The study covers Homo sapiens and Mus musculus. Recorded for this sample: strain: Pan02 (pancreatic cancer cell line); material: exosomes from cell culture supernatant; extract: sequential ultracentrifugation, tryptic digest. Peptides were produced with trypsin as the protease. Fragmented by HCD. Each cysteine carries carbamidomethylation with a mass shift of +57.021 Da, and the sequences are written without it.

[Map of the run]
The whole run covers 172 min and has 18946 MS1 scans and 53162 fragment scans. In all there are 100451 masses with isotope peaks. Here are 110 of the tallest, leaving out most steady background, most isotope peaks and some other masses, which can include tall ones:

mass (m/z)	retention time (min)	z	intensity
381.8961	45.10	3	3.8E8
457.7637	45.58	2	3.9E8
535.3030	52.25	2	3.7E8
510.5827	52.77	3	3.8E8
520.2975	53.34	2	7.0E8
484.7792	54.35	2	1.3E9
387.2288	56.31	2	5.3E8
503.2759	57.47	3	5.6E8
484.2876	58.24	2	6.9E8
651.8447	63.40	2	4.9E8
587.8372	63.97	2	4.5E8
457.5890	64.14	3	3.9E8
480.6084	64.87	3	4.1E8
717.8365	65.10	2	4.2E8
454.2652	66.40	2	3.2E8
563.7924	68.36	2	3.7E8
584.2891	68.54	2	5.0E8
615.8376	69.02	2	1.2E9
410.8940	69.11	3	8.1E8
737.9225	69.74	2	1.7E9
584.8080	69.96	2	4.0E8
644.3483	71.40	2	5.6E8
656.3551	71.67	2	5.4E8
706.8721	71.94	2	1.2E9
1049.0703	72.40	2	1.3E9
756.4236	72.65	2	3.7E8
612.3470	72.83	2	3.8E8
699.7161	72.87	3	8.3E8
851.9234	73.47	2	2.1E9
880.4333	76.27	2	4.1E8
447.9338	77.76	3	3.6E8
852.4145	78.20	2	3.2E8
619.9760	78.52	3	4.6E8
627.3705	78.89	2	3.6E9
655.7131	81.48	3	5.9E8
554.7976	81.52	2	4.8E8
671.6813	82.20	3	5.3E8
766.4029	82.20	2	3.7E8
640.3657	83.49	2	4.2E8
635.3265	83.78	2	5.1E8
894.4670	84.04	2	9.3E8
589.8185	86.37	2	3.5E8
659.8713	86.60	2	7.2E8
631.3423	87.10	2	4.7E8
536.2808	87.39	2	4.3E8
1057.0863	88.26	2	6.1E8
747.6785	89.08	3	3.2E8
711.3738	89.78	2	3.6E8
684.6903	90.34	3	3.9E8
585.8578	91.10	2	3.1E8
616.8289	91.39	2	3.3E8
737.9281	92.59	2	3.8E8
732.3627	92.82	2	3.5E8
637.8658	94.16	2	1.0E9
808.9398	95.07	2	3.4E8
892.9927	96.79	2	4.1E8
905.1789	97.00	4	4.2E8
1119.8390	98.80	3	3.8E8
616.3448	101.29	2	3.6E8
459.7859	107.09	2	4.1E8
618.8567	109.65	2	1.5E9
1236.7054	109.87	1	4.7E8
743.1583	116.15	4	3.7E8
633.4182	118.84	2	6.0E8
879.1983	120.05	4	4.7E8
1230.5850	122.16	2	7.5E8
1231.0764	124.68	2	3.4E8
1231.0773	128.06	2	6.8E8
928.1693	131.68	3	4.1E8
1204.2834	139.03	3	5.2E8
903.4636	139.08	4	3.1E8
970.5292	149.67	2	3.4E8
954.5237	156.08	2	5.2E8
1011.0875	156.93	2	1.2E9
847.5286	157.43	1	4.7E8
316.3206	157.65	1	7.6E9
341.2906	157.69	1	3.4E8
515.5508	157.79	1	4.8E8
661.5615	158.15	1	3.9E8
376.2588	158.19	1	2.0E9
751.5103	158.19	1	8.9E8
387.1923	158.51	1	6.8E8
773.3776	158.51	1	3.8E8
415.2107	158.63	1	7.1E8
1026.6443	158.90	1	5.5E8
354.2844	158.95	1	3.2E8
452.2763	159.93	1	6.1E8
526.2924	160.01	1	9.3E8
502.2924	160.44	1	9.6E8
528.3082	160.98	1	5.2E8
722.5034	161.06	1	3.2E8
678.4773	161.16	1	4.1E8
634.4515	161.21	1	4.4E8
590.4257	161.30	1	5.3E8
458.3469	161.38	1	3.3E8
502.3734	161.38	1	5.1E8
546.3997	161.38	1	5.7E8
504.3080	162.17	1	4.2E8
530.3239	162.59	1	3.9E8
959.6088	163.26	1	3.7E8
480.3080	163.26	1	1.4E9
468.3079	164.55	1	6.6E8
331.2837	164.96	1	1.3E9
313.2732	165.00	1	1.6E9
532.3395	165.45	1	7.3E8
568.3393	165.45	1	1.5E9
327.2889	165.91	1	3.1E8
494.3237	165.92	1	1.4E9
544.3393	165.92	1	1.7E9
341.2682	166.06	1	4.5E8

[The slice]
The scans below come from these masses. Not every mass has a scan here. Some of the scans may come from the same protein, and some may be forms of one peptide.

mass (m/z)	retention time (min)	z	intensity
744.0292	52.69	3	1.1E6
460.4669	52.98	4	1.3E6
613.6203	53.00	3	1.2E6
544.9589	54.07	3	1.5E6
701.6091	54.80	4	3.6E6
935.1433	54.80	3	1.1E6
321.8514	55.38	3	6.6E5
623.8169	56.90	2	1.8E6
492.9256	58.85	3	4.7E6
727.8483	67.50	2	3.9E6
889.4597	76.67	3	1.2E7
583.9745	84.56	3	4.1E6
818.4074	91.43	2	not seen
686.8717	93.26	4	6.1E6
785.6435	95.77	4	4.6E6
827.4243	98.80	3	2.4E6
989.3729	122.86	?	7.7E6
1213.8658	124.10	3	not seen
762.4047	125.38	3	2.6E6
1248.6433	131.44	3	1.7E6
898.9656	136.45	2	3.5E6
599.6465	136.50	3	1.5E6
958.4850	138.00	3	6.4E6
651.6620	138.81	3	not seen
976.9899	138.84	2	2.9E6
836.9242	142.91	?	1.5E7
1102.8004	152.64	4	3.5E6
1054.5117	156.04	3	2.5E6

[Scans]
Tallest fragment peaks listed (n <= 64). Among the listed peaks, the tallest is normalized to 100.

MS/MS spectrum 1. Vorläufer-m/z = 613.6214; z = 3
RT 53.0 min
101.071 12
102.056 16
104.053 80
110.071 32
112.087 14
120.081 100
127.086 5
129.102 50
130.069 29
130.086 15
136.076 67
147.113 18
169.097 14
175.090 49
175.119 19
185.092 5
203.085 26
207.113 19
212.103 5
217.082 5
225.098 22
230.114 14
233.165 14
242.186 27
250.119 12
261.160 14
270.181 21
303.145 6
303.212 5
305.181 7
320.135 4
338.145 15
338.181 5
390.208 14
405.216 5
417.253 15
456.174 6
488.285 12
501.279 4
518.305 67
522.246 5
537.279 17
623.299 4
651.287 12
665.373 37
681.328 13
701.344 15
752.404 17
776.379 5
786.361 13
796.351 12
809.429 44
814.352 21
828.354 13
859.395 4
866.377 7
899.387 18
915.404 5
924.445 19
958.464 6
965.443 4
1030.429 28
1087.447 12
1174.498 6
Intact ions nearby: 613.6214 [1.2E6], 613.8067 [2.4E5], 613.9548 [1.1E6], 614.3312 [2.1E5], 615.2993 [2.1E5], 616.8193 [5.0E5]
Shortlist:
- MAYREYTDGSFTNRK, probability 99%
From: Ceruloplasmin (Cp, Q61147)
Annotated peaks: 147.113 y1 +K; 303.212 y2 +R; 417.253 y3 +N; 518.305 y4 +T; 665.373 y5 +F; 752.404 y6 +S; 809.429 y7 +G; 405.216 y7^2+; 924.445 y8 +D; 203.085 b2 +MA; 522.246 b4 +YR; 651.287 b5 +E; 814.352 b6 +Y; 915.404 b7 +T; 1030.429 b8 +D; 1087.447 b9 +G; 1174.498 b10 +S; 129.102 y1-H2O; 130.086 y1-NH3; 501.279 y4-NH3; 796.351 b6-H2O; 175.090 a2; 623.299 a5; 786.361 a6; 217.082 internal TD; 102.056 immonium E; 104.053 immonium M; 112.087 immonium R-NH3; 120.081 immonium F; 136.076 immonium Y

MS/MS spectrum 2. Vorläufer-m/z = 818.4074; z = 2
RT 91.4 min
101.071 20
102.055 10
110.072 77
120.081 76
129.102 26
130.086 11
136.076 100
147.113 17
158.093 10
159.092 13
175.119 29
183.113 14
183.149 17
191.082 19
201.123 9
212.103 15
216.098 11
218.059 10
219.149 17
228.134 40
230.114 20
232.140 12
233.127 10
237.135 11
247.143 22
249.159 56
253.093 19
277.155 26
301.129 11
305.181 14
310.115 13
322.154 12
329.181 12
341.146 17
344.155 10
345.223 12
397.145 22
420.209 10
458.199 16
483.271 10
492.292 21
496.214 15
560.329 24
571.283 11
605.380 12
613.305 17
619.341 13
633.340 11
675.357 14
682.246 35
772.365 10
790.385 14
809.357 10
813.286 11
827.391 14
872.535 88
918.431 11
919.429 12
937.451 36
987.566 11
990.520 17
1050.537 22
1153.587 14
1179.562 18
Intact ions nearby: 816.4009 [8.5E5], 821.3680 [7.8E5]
Shortlist:
- LNTQEIFDDWARK, probability 99%
From: Cytoplasmic dynein 1 heavy chain 1 (Dync1h1, Q9JHU4)
Annotated peaks: 147.113 y1 +K; 560.329 y4 +WAR; 675.357 y5 +D; 790.385 y6 +D; 937.451 y7 +F; 1050.537 y8 +I; 228.134 b2 +LN; 329.181 b3 +T; 129.102 y1-H2O; 130.086 y1-NH3; 772.365 y6-H2O; 344.155 internal NTQ; 101.071 immonium Q; 102.055 immonium E; 120.081 immonium F; 159.092 immonium W

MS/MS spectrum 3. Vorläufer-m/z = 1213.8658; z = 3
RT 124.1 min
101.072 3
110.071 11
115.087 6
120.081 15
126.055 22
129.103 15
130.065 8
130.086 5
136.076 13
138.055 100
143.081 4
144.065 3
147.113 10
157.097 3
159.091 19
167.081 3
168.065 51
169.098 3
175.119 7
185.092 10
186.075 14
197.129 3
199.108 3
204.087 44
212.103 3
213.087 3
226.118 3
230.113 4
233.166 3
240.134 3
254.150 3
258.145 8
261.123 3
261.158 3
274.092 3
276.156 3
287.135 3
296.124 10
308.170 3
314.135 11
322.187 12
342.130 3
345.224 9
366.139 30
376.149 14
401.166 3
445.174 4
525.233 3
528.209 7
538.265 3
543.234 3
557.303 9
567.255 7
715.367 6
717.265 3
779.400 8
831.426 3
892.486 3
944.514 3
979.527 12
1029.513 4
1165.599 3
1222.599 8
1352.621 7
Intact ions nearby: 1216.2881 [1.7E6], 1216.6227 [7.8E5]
Shortlist:
- AASPSEMTCPPGWEWEDDAWIYDINRAVDEK selected as M+1, probability 90%
From: Myoferlin (Myof, Q69ZN7)
Annotated peaks: 147.113 y1 +K; 276.156 y2 +E; 831.426 y7; 944.514 y8 +I; 1222.599 y10 +YD; 1352.621 y22^2+; 143.081 b2 +AA; 230.113 b3 +S; 543.234 b6 +PSE; 129.103 y1-H2O; 130.086 y1-NH3; 258.145 y2-H2O; 212.103 b3-H2O; 525.233 b6-H2O; 115.087 a2; 136.076 immonium Y; 159.091 immonium W

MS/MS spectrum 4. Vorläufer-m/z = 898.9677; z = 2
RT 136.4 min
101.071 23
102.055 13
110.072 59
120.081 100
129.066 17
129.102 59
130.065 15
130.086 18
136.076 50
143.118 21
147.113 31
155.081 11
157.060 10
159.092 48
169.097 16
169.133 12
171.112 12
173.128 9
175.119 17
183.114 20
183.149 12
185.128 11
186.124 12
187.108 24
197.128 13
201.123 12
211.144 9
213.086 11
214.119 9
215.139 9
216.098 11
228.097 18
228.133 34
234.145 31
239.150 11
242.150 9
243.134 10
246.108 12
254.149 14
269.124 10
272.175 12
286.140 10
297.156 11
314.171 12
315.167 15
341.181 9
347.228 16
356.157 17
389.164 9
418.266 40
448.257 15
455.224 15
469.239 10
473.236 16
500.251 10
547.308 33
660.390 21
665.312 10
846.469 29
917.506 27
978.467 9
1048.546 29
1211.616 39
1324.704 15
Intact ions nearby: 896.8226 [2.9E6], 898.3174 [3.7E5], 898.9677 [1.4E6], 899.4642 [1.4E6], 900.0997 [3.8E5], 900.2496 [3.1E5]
Shortlist:
- GAVSSALYMAWLEALSK, probability 99%
From: Solute carrier family 12 member 2 (Slc12a2, P55012)
Annotated peaks: 147.113 y1 +K; 234.145 y2 +S; 347.228 y3 +L; 418.266 y4 +A; 547.308 y5 +E; 660.390 y6 +L; 846.469 y7 +W; 917.506 y8 +A; 1048.546 y9 +M; 1211.616 y10 +Y; 1324.704 y11 +L; 129.066 b2 +GA; 228.133 b3 +V; 315.167 b4 +S; 473.236 b6 +SA; 129.102 y1-H2O; 130.086 y1-NH3; 297.156 b4-H2O; 455.224 b6-H2O; 101.071 a2; 143.118 internal AV-CO; 169.097 internal VS-H2O; 171.112 internal AV; 173.128 internal LS-CO; 183.114 internal LS-H2O; 185.128 internal AL; 187.108 internal VS; 201.123 internal LS; 215.139 internal LE-CO; 228.097 internal SSA-H2O; 243.134 internal LE; 246.108 internal SSA; 314.171 internal LEA; 389.164 internal MAW; 500.251 internal AWLE; 102.055 immonium E; 136.076 immonium Y; 159.092 immonium W

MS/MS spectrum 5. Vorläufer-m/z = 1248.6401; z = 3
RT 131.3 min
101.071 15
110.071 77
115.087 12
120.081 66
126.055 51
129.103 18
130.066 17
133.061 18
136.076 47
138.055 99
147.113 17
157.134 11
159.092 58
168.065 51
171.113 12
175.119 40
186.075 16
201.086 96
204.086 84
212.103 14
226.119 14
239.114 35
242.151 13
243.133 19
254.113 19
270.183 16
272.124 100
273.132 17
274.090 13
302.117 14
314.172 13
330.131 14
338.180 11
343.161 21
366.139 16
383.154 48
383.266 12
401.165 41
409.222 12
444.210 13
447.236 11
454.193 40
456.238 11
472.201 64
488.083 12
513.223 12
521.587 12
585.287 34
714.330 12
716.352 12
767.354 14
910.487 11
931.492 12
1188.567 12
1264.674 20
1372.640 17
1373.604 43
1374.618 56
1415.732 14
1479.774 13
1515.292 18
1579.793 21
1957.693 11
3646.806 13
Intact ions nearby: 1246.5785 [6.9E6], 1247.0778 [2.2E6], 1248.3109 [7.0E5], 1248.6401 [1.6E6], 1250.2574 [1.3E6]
Shortlist:
- EAAEAIEAEGATAPLTELLHSRNEGVATYAAAVLFR selected as M+2, probability 45%
- EAAEAIEAEGATAPLTELLHSRN(+0.98)EGVATYAAAVLFR selected as M+1, probability 40%
Deamidation and a 13C precursor both add about 1 Da.
From: Catenin beta-1 (Ctnnb1, Q02248)
Annotated peaks (best match): 175.119 y1 +R; 931.492 y17^2+; 1264.674 y23^2+; 201.086 b2 +EA; 272.124 b3 +A; 401.165 b4 +E; 472.201 b5 +A; 585.287 b6 +I; 714.330 b7 +E; 254.113 b3-H2O; 383.154 b4-H2O; 454.193 b5-H2O; 767.354 b8-H2O; 444.210 a5; 171.113 internal VA; 242.151 internal AAV; 243.133 internal IE; 314.172 internal EAI; 330.131 internal EAE; 338.180 internal LHS; 343.161 internal AAEA; 110.071 immonium H; 120.081 immonium F; 136.076 immonium Y

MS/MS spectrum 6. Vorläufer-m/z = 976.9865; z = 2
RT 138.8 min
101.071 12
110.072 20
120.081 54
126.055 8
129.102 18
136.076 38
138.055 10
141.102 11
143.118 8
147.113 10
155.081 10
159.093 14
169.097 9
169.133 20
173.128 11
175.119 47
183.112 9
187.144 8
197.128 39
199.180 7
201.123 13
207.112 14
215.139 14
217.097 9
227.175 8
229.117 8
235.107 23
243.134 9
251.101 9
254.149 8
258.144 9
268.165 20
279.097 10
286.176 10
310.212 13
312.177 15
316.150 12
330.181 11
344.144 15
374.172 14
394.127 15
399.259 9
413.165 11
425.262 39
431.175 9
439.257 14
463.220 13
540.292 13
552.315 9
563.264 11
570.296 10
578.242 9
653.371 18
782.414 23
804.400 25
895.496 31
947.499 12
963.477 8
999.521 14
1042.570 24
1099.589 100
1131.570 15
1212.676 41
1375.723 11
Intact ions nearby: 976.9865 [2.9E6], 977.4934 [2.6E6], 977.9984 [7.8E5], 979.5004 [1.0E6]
Shortlist:
- FSLDDYLGFLELDLHR, probability 99%
From: Myoferlin (Myof, Q69ZN7)
Annotated peaks: 175.119 y1 +R; 312.177 y2 +H; 425.262 y3 +L; 540.292 y4 +D; 653.371 y5 +L; 782.414 y6 +E; 895.496 y7 +L; 1042.570 y8 +F; 1099.589 y9 +G; 1212.676 y10 +L; 1375.723 y11 +Y; 235.107 b2 +FS; 463.220 b4 +LD; 578.242 b5 +D; 217.097 b2-H2O; 330.181 b3-H2O; 207.112 a2; 173.128 internal SL-CO; 183.112 internal SL-H2O; 201.123 internal SL; 215.139 internal LE-CO; 229.117 internal LD; 243.134 internal LE; 251.101 internal DY-CO; 279.097 internal DY; 316.150 internal SLD; 344.144 internal LDD; 394.127 internal DDY; 431.175 internal SLDD; 110.072 immonium H; 120.081 immonium F; 136.076 immonium Y

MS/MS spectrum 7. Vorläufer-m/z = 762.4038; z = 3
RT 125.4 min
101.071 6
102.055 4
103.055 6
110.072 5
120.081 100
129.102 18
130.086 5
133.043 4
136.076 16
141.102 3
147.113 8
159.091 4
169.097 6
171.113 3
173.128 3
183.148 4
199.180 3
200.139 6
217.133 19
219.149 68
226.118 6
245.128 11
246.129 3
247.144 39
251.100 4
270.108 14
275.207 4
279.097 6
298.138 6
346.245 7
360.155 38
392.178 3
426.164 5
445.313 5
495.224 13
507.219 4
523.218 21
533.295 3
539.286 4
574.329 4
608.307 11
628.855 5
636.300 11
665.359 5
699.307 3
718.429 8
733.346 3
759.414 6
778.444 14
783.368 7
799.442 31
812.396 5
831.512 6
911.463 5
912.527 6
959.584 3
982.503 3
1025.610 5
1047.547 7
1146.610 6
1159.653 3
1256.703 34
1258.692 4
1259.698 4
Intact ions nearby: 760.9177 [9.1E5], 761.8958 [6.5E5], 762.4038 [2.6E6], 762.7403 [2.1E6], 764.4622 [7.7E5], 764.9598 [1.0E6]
Shortlist:
- FVFPFDYLPAEQLCIVAKK, probability 99%
From: Myoferlin (Myof, Q69ZN7)
Annotated peaks: 147.113 y1 +K; 275.207 y2 +K; 346.245 y3 +A; 445.313 y4 +V; 718.429 y6 +CI; 831.512 y7 +L; 1159.653 y10 +AEQ; 1256.703 y11 +P; 628.855 y11^2+; 247.144 b2 +FV; 129.102 y1-H2O; 130.086 y1-NH3; 219.149 a2; 141.102 internal PA-CO; 169.097 internal PA; 171.113 internal VA; 200.139 internal AK; 217.133 internal FP-CO; 245.128 internal FP; 279.097 internal DY; 298.138 internal PAE; 360.155 internal PFD; 392.178 internal DYL; 426.164 internal FDY; 523.218 internal PFDY; 539.286 internal PAEQL; 636.300 internal PFDYL; 101.071 immonium Q; 102.055 immonium E; 120.081 immonium F; 133.043 immonium C(cam); 136.076 immonium Y

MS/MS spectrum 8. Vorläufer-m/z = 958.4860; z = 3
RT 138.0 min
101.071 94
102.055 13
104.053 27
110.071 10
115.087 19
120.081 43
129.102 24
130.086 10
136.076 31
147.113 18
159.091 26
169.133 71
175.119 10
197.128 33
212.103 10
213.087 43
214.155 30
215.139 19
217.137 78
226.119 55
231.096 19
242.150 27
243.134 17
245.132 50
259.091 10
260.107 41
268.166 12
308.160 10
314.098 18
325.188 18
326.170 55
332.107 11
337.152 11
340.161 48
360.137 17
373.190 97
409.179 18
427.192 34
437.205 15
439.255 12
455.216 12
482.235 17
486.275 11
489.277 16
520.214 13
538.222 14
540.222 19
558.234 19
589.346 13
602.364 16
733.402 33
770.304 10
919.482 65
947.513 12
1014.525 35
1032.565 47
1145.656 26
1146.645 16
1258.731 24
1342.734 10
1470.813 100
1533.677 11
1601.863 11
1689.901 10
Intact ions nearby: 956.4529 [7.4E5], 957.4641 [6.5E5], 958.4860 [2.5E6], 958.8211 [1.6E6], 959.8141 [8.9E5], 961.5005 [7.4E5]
Shortlist:
- LMQLTEEPQNSMPDIIIWMIRGEK selected as M+1, probability 99%
From: Myoferlin (Myof, Q69ZN7)
Annotated peaks: 147.113 y1 +K; 489.277 y4 +RGE; 602.364 y5 +I; 733.402 y6 +M; 919.482 y7 +W; 1032.565 y8 +I; 1145.656 y9 +I; 1258.731 y10 +I; 1470.813 y12 +PD; 1601.863 y13 +M; 1014.525 y17^2+; 245.132 b2 +LM; 373.190 b3 +Q; 486.275 b4 +L; 129.102 y1-H2O; 130.086 y1-NH3; 217.137 a2; 326.170 internal PDI; 340.161 internal PQN; 360.137 internal TEE; 427.192 internal PQNS; 439.255 internal PDII; 558.234 internal PQNSM; 101.071 immonium Q; 102.055 immonium E; 104.053 immonium M; 159.091 immonium W

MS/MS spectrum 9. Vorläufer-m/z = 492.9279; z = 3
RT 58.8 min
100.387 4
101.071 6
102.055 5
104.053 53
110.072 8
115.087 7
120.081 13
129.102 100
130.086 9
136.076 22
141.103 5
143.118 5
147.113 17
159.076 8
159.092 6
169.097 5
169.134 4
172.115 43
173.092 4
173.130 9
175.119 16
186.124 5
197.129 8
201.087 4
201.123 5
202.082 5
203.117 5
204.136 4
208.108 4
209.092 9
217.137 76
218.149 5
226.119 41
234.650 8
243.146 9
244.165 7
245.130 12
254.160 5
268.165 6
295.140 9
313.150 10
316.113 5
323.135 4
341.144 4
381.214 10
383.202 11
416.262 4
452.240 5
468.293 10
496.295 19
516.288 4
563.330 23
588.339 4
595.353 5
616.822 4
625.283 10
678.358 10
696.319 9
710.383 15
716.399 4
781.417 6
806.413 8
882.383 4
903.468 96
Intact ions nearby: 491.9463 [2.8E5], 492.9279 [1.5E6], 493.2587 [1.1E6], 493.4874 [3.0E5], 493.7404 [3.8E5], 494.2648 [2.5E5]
Shortlist:
- MLSNKPQDFQIR, probability 90%
From: Myoferlin (Myof, Q69ZN7)
Annotated peaks: 175.119 y1 +R; 416.262 y3 +QI; 563.330 y4 +F; 678.358 y5 +D; 806.413 y6 +Q; 903.468 y7 +P; 452.240 y7^2+; 516.288 y8^2+ +K; 616.822 y10^2+ +SN; 245.130 b2 +ML; 217.137 a2; 341.144 internal PQD; 101.071 immonium Q; 104.053 immonium M; 120.081 immonium F

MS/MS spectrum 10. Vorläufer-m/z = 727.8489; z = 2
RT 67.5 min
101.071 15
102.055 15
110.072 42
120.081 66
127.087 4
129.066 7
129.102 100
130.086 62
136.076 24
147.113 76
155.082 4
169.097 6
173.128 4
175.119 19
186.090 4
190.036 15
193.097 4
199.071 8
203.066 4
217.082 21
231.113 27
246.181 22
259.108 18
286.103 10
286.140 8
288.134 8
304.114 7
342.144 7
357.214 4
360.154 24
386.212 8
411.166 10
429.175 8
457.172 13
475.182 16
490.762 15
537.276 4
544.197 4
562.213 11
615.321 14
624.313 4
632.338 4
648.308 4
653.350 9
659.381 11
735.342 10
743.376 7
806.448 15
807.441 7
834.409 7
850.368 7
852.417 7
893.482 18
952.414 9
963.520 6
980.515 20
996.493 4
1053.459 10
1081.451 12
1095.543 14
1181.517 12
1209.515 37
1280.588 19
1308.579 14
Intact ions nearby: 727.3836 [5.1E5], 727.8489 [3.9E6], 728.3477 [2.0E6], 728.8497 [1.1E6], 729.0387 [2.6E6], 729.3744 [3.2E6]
Shortlist:
- (-17.03)-QFTDSSFREQVK, probability 99%
From: Ceruloplasmin (Cp, Q61147)
Annotated peaks: 147.113 y1 +K; 246.181 y2 +V; 659.381 y5 +REQ; 806.448 y6 +F; 893.482 y7 +S; 980.515 y8 +S; 490.762 y8^2+; 1095.543 y9 +D; 259.108 b2 +(-17.03)-QF; 360.154 b3 +T; 475.182 b4 +D; 562.213 b5 +S; 952.414 b8 +SFR; 1081.451 b9 +E; 1209.515 b10 +Q; 1308.579 b11 +V; 129.102 y1-H2O; 130.086 y1-NH3; 357.214 y3-NH3; 342.144 b3-H2O; 457.172 b4-H2O; 544.197 b5-H2O; 231.113 a2; 1053.459 a9; 1181.517 a10; 1280.588 a11; 199.071 internal TD-H2O; 203.066 internal DS; 217.082 internal TD; 286.103 internal TDS-H2O; 304.114 internal TDS; 101.071 immonium Q; 102.055 immonium E; 120.081 immonium F

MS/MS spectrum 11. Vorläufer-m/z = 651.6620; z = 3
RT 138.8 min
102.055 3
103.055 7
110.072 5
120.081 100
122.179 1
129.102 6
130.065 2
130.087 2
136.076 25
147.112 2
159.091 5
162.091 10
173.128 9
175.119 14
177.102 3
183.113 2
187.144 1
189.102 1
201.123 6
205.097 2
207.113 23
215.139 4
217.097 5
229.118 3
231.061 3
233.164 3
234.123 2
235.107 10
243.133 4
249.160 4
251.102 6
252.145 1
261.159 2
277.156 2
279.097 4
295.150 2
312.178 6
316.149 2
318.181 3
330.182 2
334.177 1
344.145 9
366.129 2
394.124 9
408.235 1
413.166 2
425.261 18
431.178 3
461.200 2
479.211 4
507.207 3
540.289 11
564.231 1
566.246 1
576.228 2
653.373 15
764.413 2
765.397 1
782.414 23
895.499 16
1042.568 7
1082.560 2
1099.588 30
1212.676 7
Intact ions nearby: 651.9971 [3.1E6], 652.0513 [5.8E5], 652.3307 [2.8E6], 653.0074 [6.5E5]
The same neutral mass as scan 6, in a different charge state and at about the same time. Shared peaks include that scan's y3, y4, y5, y6, y7, y8, y9 and y10.
Shortlist:
- FSLDDYLGFLELDLHR, probability 99%
From: Myoferlin (Myof, Q69ZN7)
Annotated peaks: 175.119 y1 +R; 312.178 y2 +H; 425.261 y3 +L; 540.289 y4 +D; 653.373 y5 +L; 782.414 y6 +E; 895.499 y7 +L; 1042.568 y8 +F; 1099.588 y9 +G; 1212.676 y10 +L; 235.107 b2 +FS; 295.150 y2-NH3; 408.235 y3-NH3; 318.181 y5-H2O^2+; 1082.560 y9-NH3; 217.097 b2-H2O; 330.182 b3-H2O; 207.113 a2; 173.128 internal SL-CO; 177.102 internal GF-CO; 183.113 internal SL-H2O; 201.123 internal SL; 205.097 internal GF; 215.139 internal LE-CO; 229.118 internal LD; 231.061 internal DD; 233.164 internal FL-CO; 243.133 internal LE; 249.160 internal YL-CO; 251.102 internal DY-CO; 261.159 internal FL; 277.156 internal YL; 279.097 internal DY; 316.149 internal SLD; 334.177 internal YLG; 344.145 internal LDD; 394.124 internal DDY; 431.178 internal SLDD; 507.207 internal LDDY; 102.055 immonium E; 110.072 immonium H; 120.081 immonium F; 136.076 immonium Y

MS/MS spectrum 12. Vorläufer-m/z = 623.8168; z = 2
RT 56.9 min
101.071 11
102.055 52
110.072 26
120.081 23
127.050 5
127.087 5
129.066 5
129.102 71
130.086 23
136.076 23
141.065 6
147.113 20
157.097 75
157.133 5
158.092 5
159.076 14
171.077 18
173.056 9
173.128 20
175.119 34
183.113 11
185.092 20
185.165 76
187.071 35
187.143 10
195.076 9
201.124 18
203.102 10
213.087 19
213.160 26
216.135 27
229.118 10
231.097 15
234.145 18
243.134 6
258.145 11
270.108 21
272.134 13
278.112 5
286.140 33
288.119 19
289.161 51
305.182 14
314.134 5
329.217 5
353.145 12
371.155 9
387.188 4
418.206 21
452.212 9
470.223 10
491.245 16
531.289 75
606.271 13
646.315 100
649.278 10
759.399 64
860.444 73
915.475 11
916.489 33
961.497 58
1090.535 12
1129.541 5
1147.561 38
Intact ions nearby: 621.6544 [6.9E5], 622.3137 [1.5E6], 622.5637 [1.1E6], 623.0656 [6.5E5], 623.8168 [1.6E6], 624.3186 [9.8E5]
Shortlist:
- VGETTIDLENR, probability 99%
From: Myoferlin (Myof, Q69ZN7)
Annotated peaks: 175.119 y1 +R; 289.161 y2 +N; 418.206 y3 +E; 531.289 y4 +L; 646.315 y5 +D; 759.399 y6 +I; 860.444 y7 +T; 961.497 y8 +T; 1090.535 y9 +E; 1147.561 y10 +G; 157.097 b2 +VG; 286.140 b3 +E; 387.188 b4 +T; 158.092 y1-NH3; 272.134 y2-NH3; 1129.541 y10-H2O; 470.223 b5-H2O; 129.102 a2; 258.145 a3; 159.076 internal GE-CO; 185.092 internal TT-H2O; 187.071 internal GE; 201.124 internal ID-CO; 203.102 internal TT; 213.087 internal ET-H2O; 229.118 internal ID; 231.097 internal ET; 243.134 internal LE; 270.108 internal GET-H2O; 288.119 internal GET; 102.055 immonium E

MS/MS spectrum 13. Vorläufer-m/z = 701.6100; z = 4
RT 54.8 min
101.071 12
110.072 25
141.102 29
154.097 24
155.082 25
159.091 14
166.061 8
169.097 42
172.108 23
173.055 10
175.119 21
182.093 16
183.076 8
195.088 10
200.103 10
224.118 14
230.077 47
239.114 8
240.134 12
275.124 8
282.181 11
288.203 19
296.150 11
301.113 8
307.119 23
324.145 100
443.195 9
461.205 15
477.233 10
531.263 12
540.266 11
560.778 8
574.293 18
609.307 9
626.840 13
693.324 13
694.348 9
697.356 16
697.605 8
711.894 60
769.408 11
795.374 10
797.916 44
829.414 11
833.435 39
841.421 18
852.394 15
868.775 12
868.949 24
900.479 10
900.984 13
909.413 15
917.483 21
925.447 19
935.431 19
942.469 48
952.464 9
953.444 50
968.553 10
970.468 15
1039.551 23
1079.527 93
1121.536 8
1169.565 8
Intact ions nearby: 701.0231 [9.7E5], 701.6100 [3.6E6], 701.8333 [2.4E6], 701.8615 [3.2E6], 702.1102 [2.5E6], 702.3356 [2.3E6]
Shortlist:
- QAGGGVRGEGTPAAGDGLGRPLGPTPSQSR, probability 90%
From: Solute carrier family 12 member 2 (Slc12a2, P55012)
Annotated peaks: 175.119 y1 +R; 574.293 y5; 829.414 y8 +GPT; 1039.551 y10 +PL; 626.840 y12^2+ +GR; 711.894 y14^2+ +GL; 769.408 y15^2+ +D; 797.916 y16^2+ +G; 833.435 y17^2+ +A; 868.949 y18^2+ +A; 917.483 y19^2+ +P; 868.775 y28^3+; 200.103 b2 +QA; 970.468 b11; 182.093 b2-H2O; 183.076 b2-NH3; 239.114 b3-H2O; 609.307 b7-NH3; 795.374 b9-NH3; 852.394 b10-NH3; 952.464 b11-H2O; 953.444 b11-NH3; 1121.536 b13-NH3; 560.778 b13-H2O^2+; 101.071 a1; 172.108 a2; 942.469 a11; 697.356 precursor-NH3^4+; 141.102 internal PA-CO; 155.082 internal GP; 169.097 internal PA; 173.055 internal GD; 230.077 internal GDG; 240.134 internal PAA; 301.113 internal AGDG; 697.605 precursor-NH3^4+ M+1

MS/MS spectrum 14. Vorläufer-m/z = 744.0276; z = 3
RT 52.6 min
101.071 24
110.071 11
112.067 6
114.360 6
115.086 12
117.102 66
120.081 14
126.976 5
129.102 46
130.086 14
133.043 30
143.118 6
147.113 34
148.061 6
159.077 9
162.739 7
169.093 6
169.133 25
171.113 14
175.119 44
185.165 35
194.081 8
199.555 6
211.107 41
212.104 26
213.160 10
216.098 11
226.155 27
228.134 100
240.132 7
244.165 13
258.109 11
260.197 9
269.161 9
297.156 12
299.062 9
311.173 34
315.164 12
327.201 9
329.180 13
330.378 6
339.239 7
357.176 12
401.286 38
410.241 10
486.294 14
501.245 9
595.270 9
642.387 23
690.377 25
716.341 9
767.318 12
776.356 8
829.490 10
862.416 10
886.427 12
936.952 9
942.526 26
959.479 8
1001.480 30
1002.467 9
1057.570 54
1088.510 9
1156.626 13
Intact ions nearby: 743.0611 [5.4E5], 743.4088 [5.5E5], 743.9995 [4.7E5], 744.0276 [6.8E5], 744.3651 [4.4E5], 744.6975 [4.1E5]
Shortlist:
- VQETSASAPNRPGEDSSDLIR selected as M+1, probability 90%
From: Tensin-4 (Tns4, Q8BZ33)
Annotated peaks: 175.119 y1 +R; 401.286 y3 +LI; 690.377 y6 +SSD; 1088.510 y10; 886.427 y17^2+; 936.952 y18^2+ +T; 1001.480 y19^2+ +E; 228.134 b2 +VQ; 357.176 b3 +E; 211.107 b2-NH3; 329.180 a3; 101.071 immonium Q

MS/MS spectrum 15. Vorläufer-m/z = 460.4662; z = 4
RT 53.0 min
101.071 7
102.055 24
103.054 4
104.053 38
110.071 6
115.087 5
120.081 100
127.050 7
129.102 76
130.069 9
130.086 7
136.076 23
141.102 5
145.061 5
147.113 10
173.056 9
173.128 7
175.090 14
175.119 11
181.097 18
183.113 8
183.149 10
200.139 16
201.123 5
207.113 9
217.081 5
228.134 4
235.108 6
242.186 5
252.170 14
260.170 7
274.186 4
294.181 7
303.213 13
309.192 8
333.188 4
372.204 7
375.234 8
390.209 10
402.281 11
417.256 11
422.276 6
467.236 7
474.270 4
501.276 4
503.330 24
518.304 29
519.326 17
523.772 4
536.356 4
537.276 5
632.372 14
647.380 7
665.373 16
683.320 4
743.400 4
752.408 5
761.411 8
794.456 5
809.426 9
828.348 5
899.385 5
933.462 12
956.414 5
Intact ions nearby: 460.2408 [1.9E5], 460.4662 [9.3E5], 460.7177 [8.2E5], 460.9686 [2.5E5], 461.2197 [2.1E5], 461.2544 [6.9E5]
Same neutral mass as scan 1, in a different charge state and at about the same time. Recurring here: that scan's y1, y2, y3, y4, y5, y6 and y7.
Shortlist:
- MAYREYTDGSFTNRK, probability 99%
From: Ceruloplasmin (Cp, Q61147)
Annotated peaks: 147.113 y1 +K; 303.213 y2 +R; 417.256 y3 +N; 518.304 y4 +T; 665.373 y5 +F; 333.188 y5^2+; 752.408 y6 +S; 809.426 y7 +G; 129.102 y1-H2O; 130.086 y1-NH3; 501.276 y4-NH3; 175.090 a2; 102.055 immonium E; 104.053 immonium M; 120.081 immonium F; 136.076 immonium Y

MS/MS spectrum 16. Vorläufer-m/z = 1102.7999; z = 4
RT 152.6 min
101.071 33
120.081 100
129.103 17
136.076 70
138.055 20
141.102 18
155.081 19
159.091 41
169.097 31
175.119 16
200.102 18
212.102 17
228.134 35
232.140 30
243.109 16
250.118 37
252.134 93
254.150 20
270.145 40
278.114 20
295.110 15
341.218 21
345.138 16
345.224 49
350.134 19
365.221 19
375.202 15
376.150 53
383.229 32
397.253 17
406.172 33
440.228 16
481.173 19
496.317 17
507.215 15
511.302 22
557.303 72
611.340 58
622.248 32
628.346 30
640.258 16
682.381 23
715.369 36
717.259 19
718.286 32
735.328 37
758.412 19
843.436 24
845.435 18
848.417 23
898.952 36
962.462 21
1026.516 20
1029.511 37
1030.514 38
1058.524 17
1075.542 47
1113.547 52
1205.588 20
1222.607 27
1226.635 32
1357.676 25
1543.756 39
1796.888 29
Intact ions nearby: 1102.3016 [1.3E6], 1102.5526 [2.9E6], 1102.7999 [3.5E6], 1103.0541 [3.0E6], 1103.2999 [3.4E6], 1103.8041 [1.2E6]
Shortlist:
- NYQTDIINLFPATLIDAYMVAQNPGVWMLSCQNLNHLK selected as M+2, probability 80%
- NYQTDIINLFPATLIDAYMVAQN(+0.98)PGVWMLSCQNLNHLK selected as M+1, probability 5%
Deamidation and a 13C precursor both add about 1 Da.
From: Ceruloplasmin (Cp, Q61147)
Annotated peaks (best match): 397.253 y3 +HLK; 511.302 y4 +N; 1026.516 y8; 1113.547 y9 +S; 1226.635 y10 +L; 1357.676 y11 +M; 1543.756 y12 +W; 1796.888 y15 +PGV; 898.952 y15^2+; 278.114 b2 +NY; 406.172 b3 +Q; 507.215 b4 +T; 622.248 b5 +D; 735.328 b6 +I; 848.417 b7 +I; 962.462 b8 +N; 1075.542 b9 +L; 1222.607 b10 +F; 129.103 y1-H2O; 1058.524 b9-NH3; 1205.588 b10-NH3; 250.118 a2; 141.102 internal PA-CO; 155.081 internal PG; 169.097 internal PA; 200.102 internal AQ; 212.102 internal NP; 228.134 internal IN; 243.109 internal QN; 252.134 internal PAT-H2O; 254.150 internal PGV; 270.145 internal PAT; 295.110 internal YM; 341.218 internal IIN; 345.138 internal QTD; 350.134 internal DAY; 375.202 internal NLF; 383.229 internal PATL; 440.228 internal PGVW; 481.173 internal DAYM; 496.317 internal PATLI; 611.340 internal PATLID; 101.071 immonium Q; 120.081 immonium F; 136.076 immonium Y; 159.091 immonium W

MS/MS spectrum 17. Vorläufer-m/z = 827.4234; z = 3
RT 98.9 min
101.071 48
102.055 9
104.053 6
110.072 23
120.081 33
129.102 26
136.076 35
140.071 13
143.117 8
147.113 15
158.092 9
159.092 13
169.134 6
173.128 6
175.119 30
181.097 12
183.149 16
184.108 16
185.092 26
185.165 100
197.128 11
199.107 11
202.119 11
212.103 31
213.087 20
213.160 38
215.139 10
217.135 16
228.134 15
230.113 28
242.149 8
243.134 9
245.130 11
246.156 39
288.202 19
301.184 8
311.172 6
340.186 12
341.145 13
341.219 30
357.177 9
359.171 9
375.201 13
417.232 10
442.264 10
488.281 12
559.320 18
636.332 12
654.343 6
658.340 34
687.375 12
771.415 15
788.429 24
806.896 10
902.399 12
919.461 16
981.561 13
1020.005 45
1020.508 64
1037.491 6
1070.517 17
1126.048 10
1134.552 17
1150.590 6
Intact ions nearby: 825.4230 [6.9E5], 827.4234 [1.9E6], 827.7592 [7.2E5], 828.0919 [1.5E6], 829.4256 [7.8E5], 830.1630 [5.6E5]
Shortlist:
- LVQTPLTDRCYLTMTQALEAR, probability 99%
From: Cytoplasmic dynein 1 heavy chain 1 (Dync1h1, Q9JHU4)
Annotated peaks: 175.119 y1 +R; 246.156 y2 +A; 375.201 y3 +E; 488.281 y4 +L; 559.320 y5 +A; 687.375 y6 +Q; 788.429 y7 +T; 919.461 y8 +M; 1020.508 y9 +T; 806.896 y13^2+; 1020.005 y17^2+; 1070.517 y18^2+ +T; 1134.552 y19^2+ +Q; 213.160 b2 +LV; 341.219 b3 +Q; 442.264 b4 +T; 158.092 y1-NH3; 1126.048 y19-NH3^2+; 185.165 a2; 181.097 internal TP-H2O; 197.128 internal LT-H2O; 199.107 internal TP; 202.119 internal QT-CO; 212.103 internal QT-H2O; 215.139 internal LT; 228.134 internal VQ; 230.113 internal QT; 243.134 internal LE; 101.071 immonium Q; 102.055 immonium E; 104.053 immonium M; 136.076 immonium Y

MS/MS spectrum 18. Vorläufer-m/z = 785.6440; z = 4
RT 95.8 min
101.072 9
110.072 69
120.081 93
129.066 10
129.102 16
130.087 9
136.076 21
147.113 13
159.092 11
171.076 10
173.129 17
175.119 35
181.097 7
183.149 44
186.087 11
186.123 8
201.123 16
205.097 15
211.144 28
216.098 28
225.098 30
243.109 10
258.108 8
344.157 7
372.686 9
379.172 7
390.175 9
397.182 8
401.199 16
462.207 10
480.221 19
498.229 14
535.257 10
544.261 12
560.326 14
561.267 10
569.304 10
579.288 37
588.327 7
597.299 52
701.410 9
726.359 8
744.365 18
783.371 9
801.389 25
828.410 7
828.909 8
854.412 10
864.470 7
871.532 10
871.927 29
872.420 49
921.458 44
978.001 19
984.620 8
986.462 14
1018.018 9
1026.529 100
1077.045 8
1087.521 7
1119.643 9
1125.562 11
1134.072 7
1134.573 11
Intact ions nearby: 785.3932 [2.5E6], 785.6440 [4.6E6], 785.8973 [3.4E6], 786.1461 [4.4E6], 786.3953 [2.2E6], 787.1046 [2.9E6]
Shortlist:
- HSATTVFGANTPIVSCNFDRVYIYHLR selected as M+1, probability 99%
From: Myoferlin (Myof, Q69ZN7)
Annotated peaks: 175.119 y1 +R; 588.327 y4 +YHL; 701.410 y5 +I; 864.470 y6 +Y; 1119.643 y8 +RV; 560.326 y8^2+; 828.410 y12^2+; 871.927 y13^2+ +S; 921.458 y14^2+ +V; 978.001 y15^2+ +I; 1026.529 y16^2+ +P; 1077.045 y17^2+ +T; 1134.072 y18^2+ +N; 225.098 b2 +HS; 397.182 b4 +AT; 498.229 b5 +T; 597.299 b6 +V; 744.365 b7 +F; 372.686 b7^2+; 801.389 b8 +G; 401.199 b8^2+; 872.420 b9 +A; 986.462 b10 +N; 1087.521 b11 +T; 544.261 b11^2+; 1018.018 y16-NH3^2+; 1125.562 y18-NH3^2+; 379.172 b4-H2O; 480.221 b5-H2O; 579.288 b6-H2O; 726.359 b7-H2O; 783.371 b8-H2O; 854.412 b9-H2O; 535.257 b11-H2O^2+; 569.304 a6; 101.072 internal GA-CO; 129.066 internal GA; 173.129 internal TV-CO; 183.149 internal PI-CO; 186.087 internal AN; 201.123 internal TV; 205.097 internal FG; 211.144 internal PI; 216.098 internal NT; 243.109 internal GAN; 344.157 internal GANT; 390.175 internal FGAN; 110.072 immonium H; 120.081 immonium F; 136.076 immonium Y; 828.909 y12^2+ M+1; 1134.573 y18^2+ M+1

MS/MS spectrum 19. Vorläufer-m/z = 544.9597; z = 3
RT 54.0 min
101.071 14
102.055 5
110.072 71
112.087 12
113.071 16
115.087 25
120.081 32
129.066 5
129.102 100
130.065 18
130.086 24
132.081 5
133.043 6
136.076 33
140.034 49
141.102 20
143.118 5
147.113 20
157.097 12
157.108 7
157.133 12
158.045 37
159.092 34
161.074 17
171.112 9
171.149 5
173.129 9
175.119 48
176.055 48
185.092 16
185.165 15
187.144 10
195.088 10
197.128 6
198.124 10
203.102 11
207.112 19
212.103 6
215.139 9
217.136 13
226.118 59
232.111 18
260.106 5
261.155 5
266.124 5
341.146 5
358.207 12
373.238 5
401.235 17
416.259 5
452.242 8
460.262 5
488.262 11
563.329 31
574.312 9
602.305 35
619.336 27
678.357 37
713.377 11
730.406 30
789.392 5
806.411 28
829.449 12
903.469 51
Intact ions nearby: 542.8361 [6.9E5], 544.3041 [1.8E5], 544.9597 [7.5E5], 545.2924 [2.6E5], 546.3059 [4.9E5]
Relative to scan 9, this peptide measures about 156.10 Da heavier. The peaks in common include that scan's y1, y3, y4, y5, y6, y7 and y7^2+. Shifted by that mass: scan 9's b2 to 401.235 (b3 here).
Shortlist:
- RMLSNKPQDFQIR, probability 99%
From: Myoferlin (Myof, Q69ZN7)
Annotated peaks: 175.119 y1 +R; 416.259 y3 +QI; 563.329 y4 +F; 678.357 y5 +D; 806.411 y6 +Q; 903.469 y7 +P; 452.242 y7^2+; 401.235 b3 +RML; 488.262 b4 +S; 602.305 b5 +N; 730.406 b6 +K; 157.108 y1-H2O; 789.392 y6-NH3; 713.377 b6-NH3; 373.238 a3; 574.312 a5; 341.146 internal PQD; 101.071 immonium Q; 112.087 immonium R-NH3; 120.081 immonium F

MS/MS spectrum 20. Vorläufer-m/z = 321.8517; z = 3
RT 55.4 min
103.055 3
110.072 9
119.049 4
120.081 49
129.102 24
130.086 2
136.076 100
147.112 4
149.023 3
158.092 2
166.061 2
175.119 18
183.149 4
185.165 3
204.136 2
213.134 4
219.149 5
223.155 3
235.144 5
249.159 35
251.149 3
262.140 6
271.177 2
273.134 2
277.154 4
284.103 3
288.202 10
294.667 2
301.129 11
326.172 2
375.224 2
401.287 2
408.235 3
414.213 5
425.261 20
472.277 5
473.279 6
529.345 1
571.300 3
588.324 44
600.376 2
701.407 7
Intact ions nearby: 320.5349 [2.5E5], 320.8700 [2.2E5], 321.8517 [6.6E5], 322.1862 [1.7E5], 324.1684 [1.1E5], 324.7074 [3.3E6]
Shortlist:
- VYIYHLR, probability 99%
From: Myoferlin (Myof, Q69ZN7)
Annotated peaks: 175.119 y1 +R; 288.202 y2 +L; 425.261 y3 +H; 213.134 y3^2+; 588.324 y4 +Y; 294.667 y4^2+; 701.407 y5 +I; 158.092 y1-NH3; 271.177 y2-NH3; 408.235 y3-NH3; 571.300 y4-NH3; 235.144 a2; 223.155 internal HL-CO; 249.159 internal YI-CO; 251.149 internal HL; 273.134 internal YH-CO; 277.154 internal YI; 301.129 internal YH; 414.213 internal IYH; 110.072 immonium H; 136.076 immonium Y

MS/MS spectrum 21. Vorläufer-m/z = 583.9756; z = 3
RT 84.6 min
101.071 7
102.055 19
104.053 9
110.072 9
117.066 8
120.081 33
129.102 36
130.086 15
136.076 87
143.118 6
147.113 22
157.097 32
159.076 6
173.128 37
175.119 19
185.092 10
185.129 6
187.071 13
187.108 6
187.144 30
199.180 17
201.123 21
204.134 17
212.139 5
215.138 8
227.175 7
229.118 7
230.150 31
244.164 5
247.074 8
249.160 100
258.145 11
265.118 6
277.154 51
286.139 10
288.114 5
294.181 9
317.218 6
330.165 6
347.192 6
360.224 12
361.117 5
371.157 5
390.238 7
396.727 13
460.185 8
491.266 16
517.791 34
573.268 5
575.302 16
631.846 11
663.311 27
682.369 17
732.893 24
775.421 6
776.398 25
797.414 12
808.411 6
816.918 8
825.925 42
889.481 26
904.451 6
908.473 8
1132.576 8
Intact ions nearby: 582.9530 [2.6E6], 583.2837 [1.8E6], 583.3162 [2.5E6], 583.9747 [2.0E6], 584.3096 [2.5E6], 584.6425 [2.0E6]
Relative to scan 12, the neutral mass is about 503.29 Da heavier. Recurring here: that scan's b2, b3 and y1.
Shortlist:
- VGETTIDLENRFLSR, probability 99%
From: Myoferlin (Myof, Q69ZN7)
Annotated peaks: 175.119 y1 +R; 396.727 y6^2+; 517.791 y8^2+ +LE; 575.302 y9^2+ +D; 631.846 y10^2+ +I; 682.369 y11^2+ +T; 732.893 y12^2+ +T; 797.414 y13^2+ +E; 825.925 y14^2+ +G; 157.097 b2 +VG; 286.139 b3 +E; 775.421 y6-NH3; 1132.576 y9-NH3; 816.918 y14-H2O^2+; 129.102 a2; 258.145 a3; 330.165 internal TID; 102.055 immonium E; 120.081 immonium F

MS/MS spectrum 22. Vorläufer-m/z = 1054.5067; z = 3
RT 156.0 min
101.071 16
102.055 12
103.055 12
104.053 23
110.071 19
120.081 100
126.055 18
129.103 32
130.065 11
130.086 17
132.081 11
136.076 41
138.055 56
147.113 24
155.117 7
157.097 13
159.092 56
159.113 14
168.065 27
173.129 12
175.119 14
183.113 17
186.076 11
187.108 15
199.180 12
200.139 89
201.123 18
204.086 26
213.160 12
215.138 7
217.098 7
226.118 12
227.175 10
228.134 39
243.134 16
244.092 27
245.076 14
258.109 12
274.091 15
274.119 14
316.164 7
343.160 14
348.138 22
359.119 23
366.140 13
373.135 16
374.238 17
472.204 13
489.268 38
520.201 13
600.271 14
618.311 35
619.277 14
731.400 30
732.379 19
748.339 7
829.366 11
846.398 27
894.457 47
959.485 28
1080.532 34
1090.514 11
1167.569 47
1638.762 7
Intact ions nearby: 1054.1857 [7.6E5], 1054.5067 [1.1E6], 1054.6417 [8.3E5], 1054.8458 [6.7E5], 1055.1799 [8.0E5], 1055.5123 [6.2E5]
Shortlist:
- NIDQEFVLMFSVVDENLSWYLEDNIK selected as M+1, probability 95%
From: Ceruloplasmin (Cp, Q61147)
Annotated peaks: 147.113 y1 +K; 374.238 y3 +NI; 489.268 y4 +D; 618.311 y5 +E; 731.400 y6 +L; 894.457 y7 +Y; 1080.532 y8 +W; 1167.569 y9 +S; 1638.762 y13; 228.134 b2 +NI; 343.160 b3 +D; 600.271 b5 +QE; 846.398 b7 +FV; 959.485 b8 +L; 1090.514 b9 +M; 129.103 y1-H2O; 130.086 y1-NH3; 829.366 b7-NH3; 200.139 a2; 159.113 internal SV-CO; 173.129 internal LS-CO; 183.113 internal LS-H2O; 187.108 internal SV; 201.123 internal LS; 213.160 internal VL; 215.138 internal LE-CO; 243.134 internal LE; 244.092 internal DQ; 245.076 internal DE; 258.109 internal QE; 274.119 internal SW; 359.119 internal DEN; 373.135 internal DQE; 472.204 internal DENL; 520.201 internal DQEF; 101.071 immonium Q; 102.055 immonium E; 104.053 immonium M; 120.081 immonium F; 136.076 immonium Y; 159.092 immonium W

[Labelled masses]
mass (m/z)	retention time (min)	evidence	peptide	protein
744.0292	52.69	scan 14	VQETSASAPNRPGEDSSDLIR selected as M+1	Tns4
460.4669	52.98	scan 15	MAYREYTDGSFTNRK	Cp
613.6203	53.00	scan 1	MAYREYTDGSFTNRK	Cp
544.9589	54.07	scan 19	RMLSNKPQDFQIR	Myof
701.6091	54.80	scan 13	QAGGGVRGEGTPAAGDGLGRPLGPTPSQSR	Slc12a2
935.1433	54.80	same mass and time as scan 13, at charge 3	QAGGGVRGEGTPAAGDGLGRPLGPTPSQSR	Slc12a2
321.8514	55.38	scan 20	VYIYHLR	Myof
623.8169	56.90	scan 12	VGETTIDLENR	Myof
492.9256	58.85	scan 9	MLSNKPQDFQIR	Myof
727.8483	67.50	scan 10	(-17.03)-QFTDSSFREQVK	Cp
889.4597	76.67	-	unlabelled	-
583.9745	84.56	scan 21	VGETTIDLENRFLSR	Myof
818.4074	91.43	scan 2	LNTQEIFDDWARK	Dync1h1
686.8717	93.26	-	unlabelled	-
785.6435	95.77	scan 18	HSATTVFGANTPIVSCNFDRVYIYHLR selected as M+1	Myof
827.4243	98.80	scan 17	LVQTPLTDRCYLTMTQALEAR	Dync1h1
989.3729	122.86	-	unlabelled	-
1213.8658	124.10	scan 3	AASPSEMTCPPGWEWEDDAWIYDINRAVDEK selected as M+1	Myof
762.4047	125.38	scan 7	FVFPFDYLPAEQLCIVAKK	Myof
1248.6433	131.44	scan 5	EAAEAIEAEGATAPLTELLHSRNEGVATYAAAVLFR selected as M+2 (uncertain)	Ctnnb1
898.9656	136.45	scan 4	GAVSSALYMAWLEALSK	Slc12a2
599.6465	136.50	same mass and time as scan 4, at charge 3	GAVSSALYMAWLEALSK	Slc12a2
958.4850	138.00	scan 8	LMQLTEEPQNSMPDIIIWMIRGEK selected as M+1	Myof
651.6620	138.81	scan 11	FSLDDYLGFLELDLHR	Myof
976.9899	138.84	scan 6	FSLDDYLGFLELDLHR	Myof
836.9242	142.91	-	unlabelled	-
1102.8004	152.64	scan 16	NYQTDIINLFPATLIDAYMVAQNPGVWMLSCQNLNHLK selected as M+2 (uncertain)	Cp
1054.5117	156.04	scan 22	NIDQEFVLMFSVVDENLSWYLEDNIK selected as M+1	Cp

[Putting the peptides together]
- Scans 1, 10, 15, 16 and 22: 4 peptides of Ceruloplasmin (Cp, Q61147). These scans cover residues 211-236, 307-344, 422-436 and 781-792 of its 1061 residues.
- Scans 2 and 17: 2 peptides of Cytoplasmic dynein 1 heavy chain 1 (Dync1h1, Q9JHU4). These scans cover residues 691-703 and 1877-1897 of its 4644 residues.
- Scans 3, 6, 7, 8, 9, 11, 12, 18, 19, 20 and 21: 10 peptides of Myoferlin (Myof, Q69ZN7). These scans cover residues 190-202, 748-771, 948-978, 1103-1129, 1621-1635, 1835-1853 and 1880-1895 of its 2048 residues.
- Scans 4 and 13: 2 peptides of Solute carrier family 12 member 2 (Slc12a2, P55012). These scans cover residues 48-77 and 1169-1185 of its 1205 residues.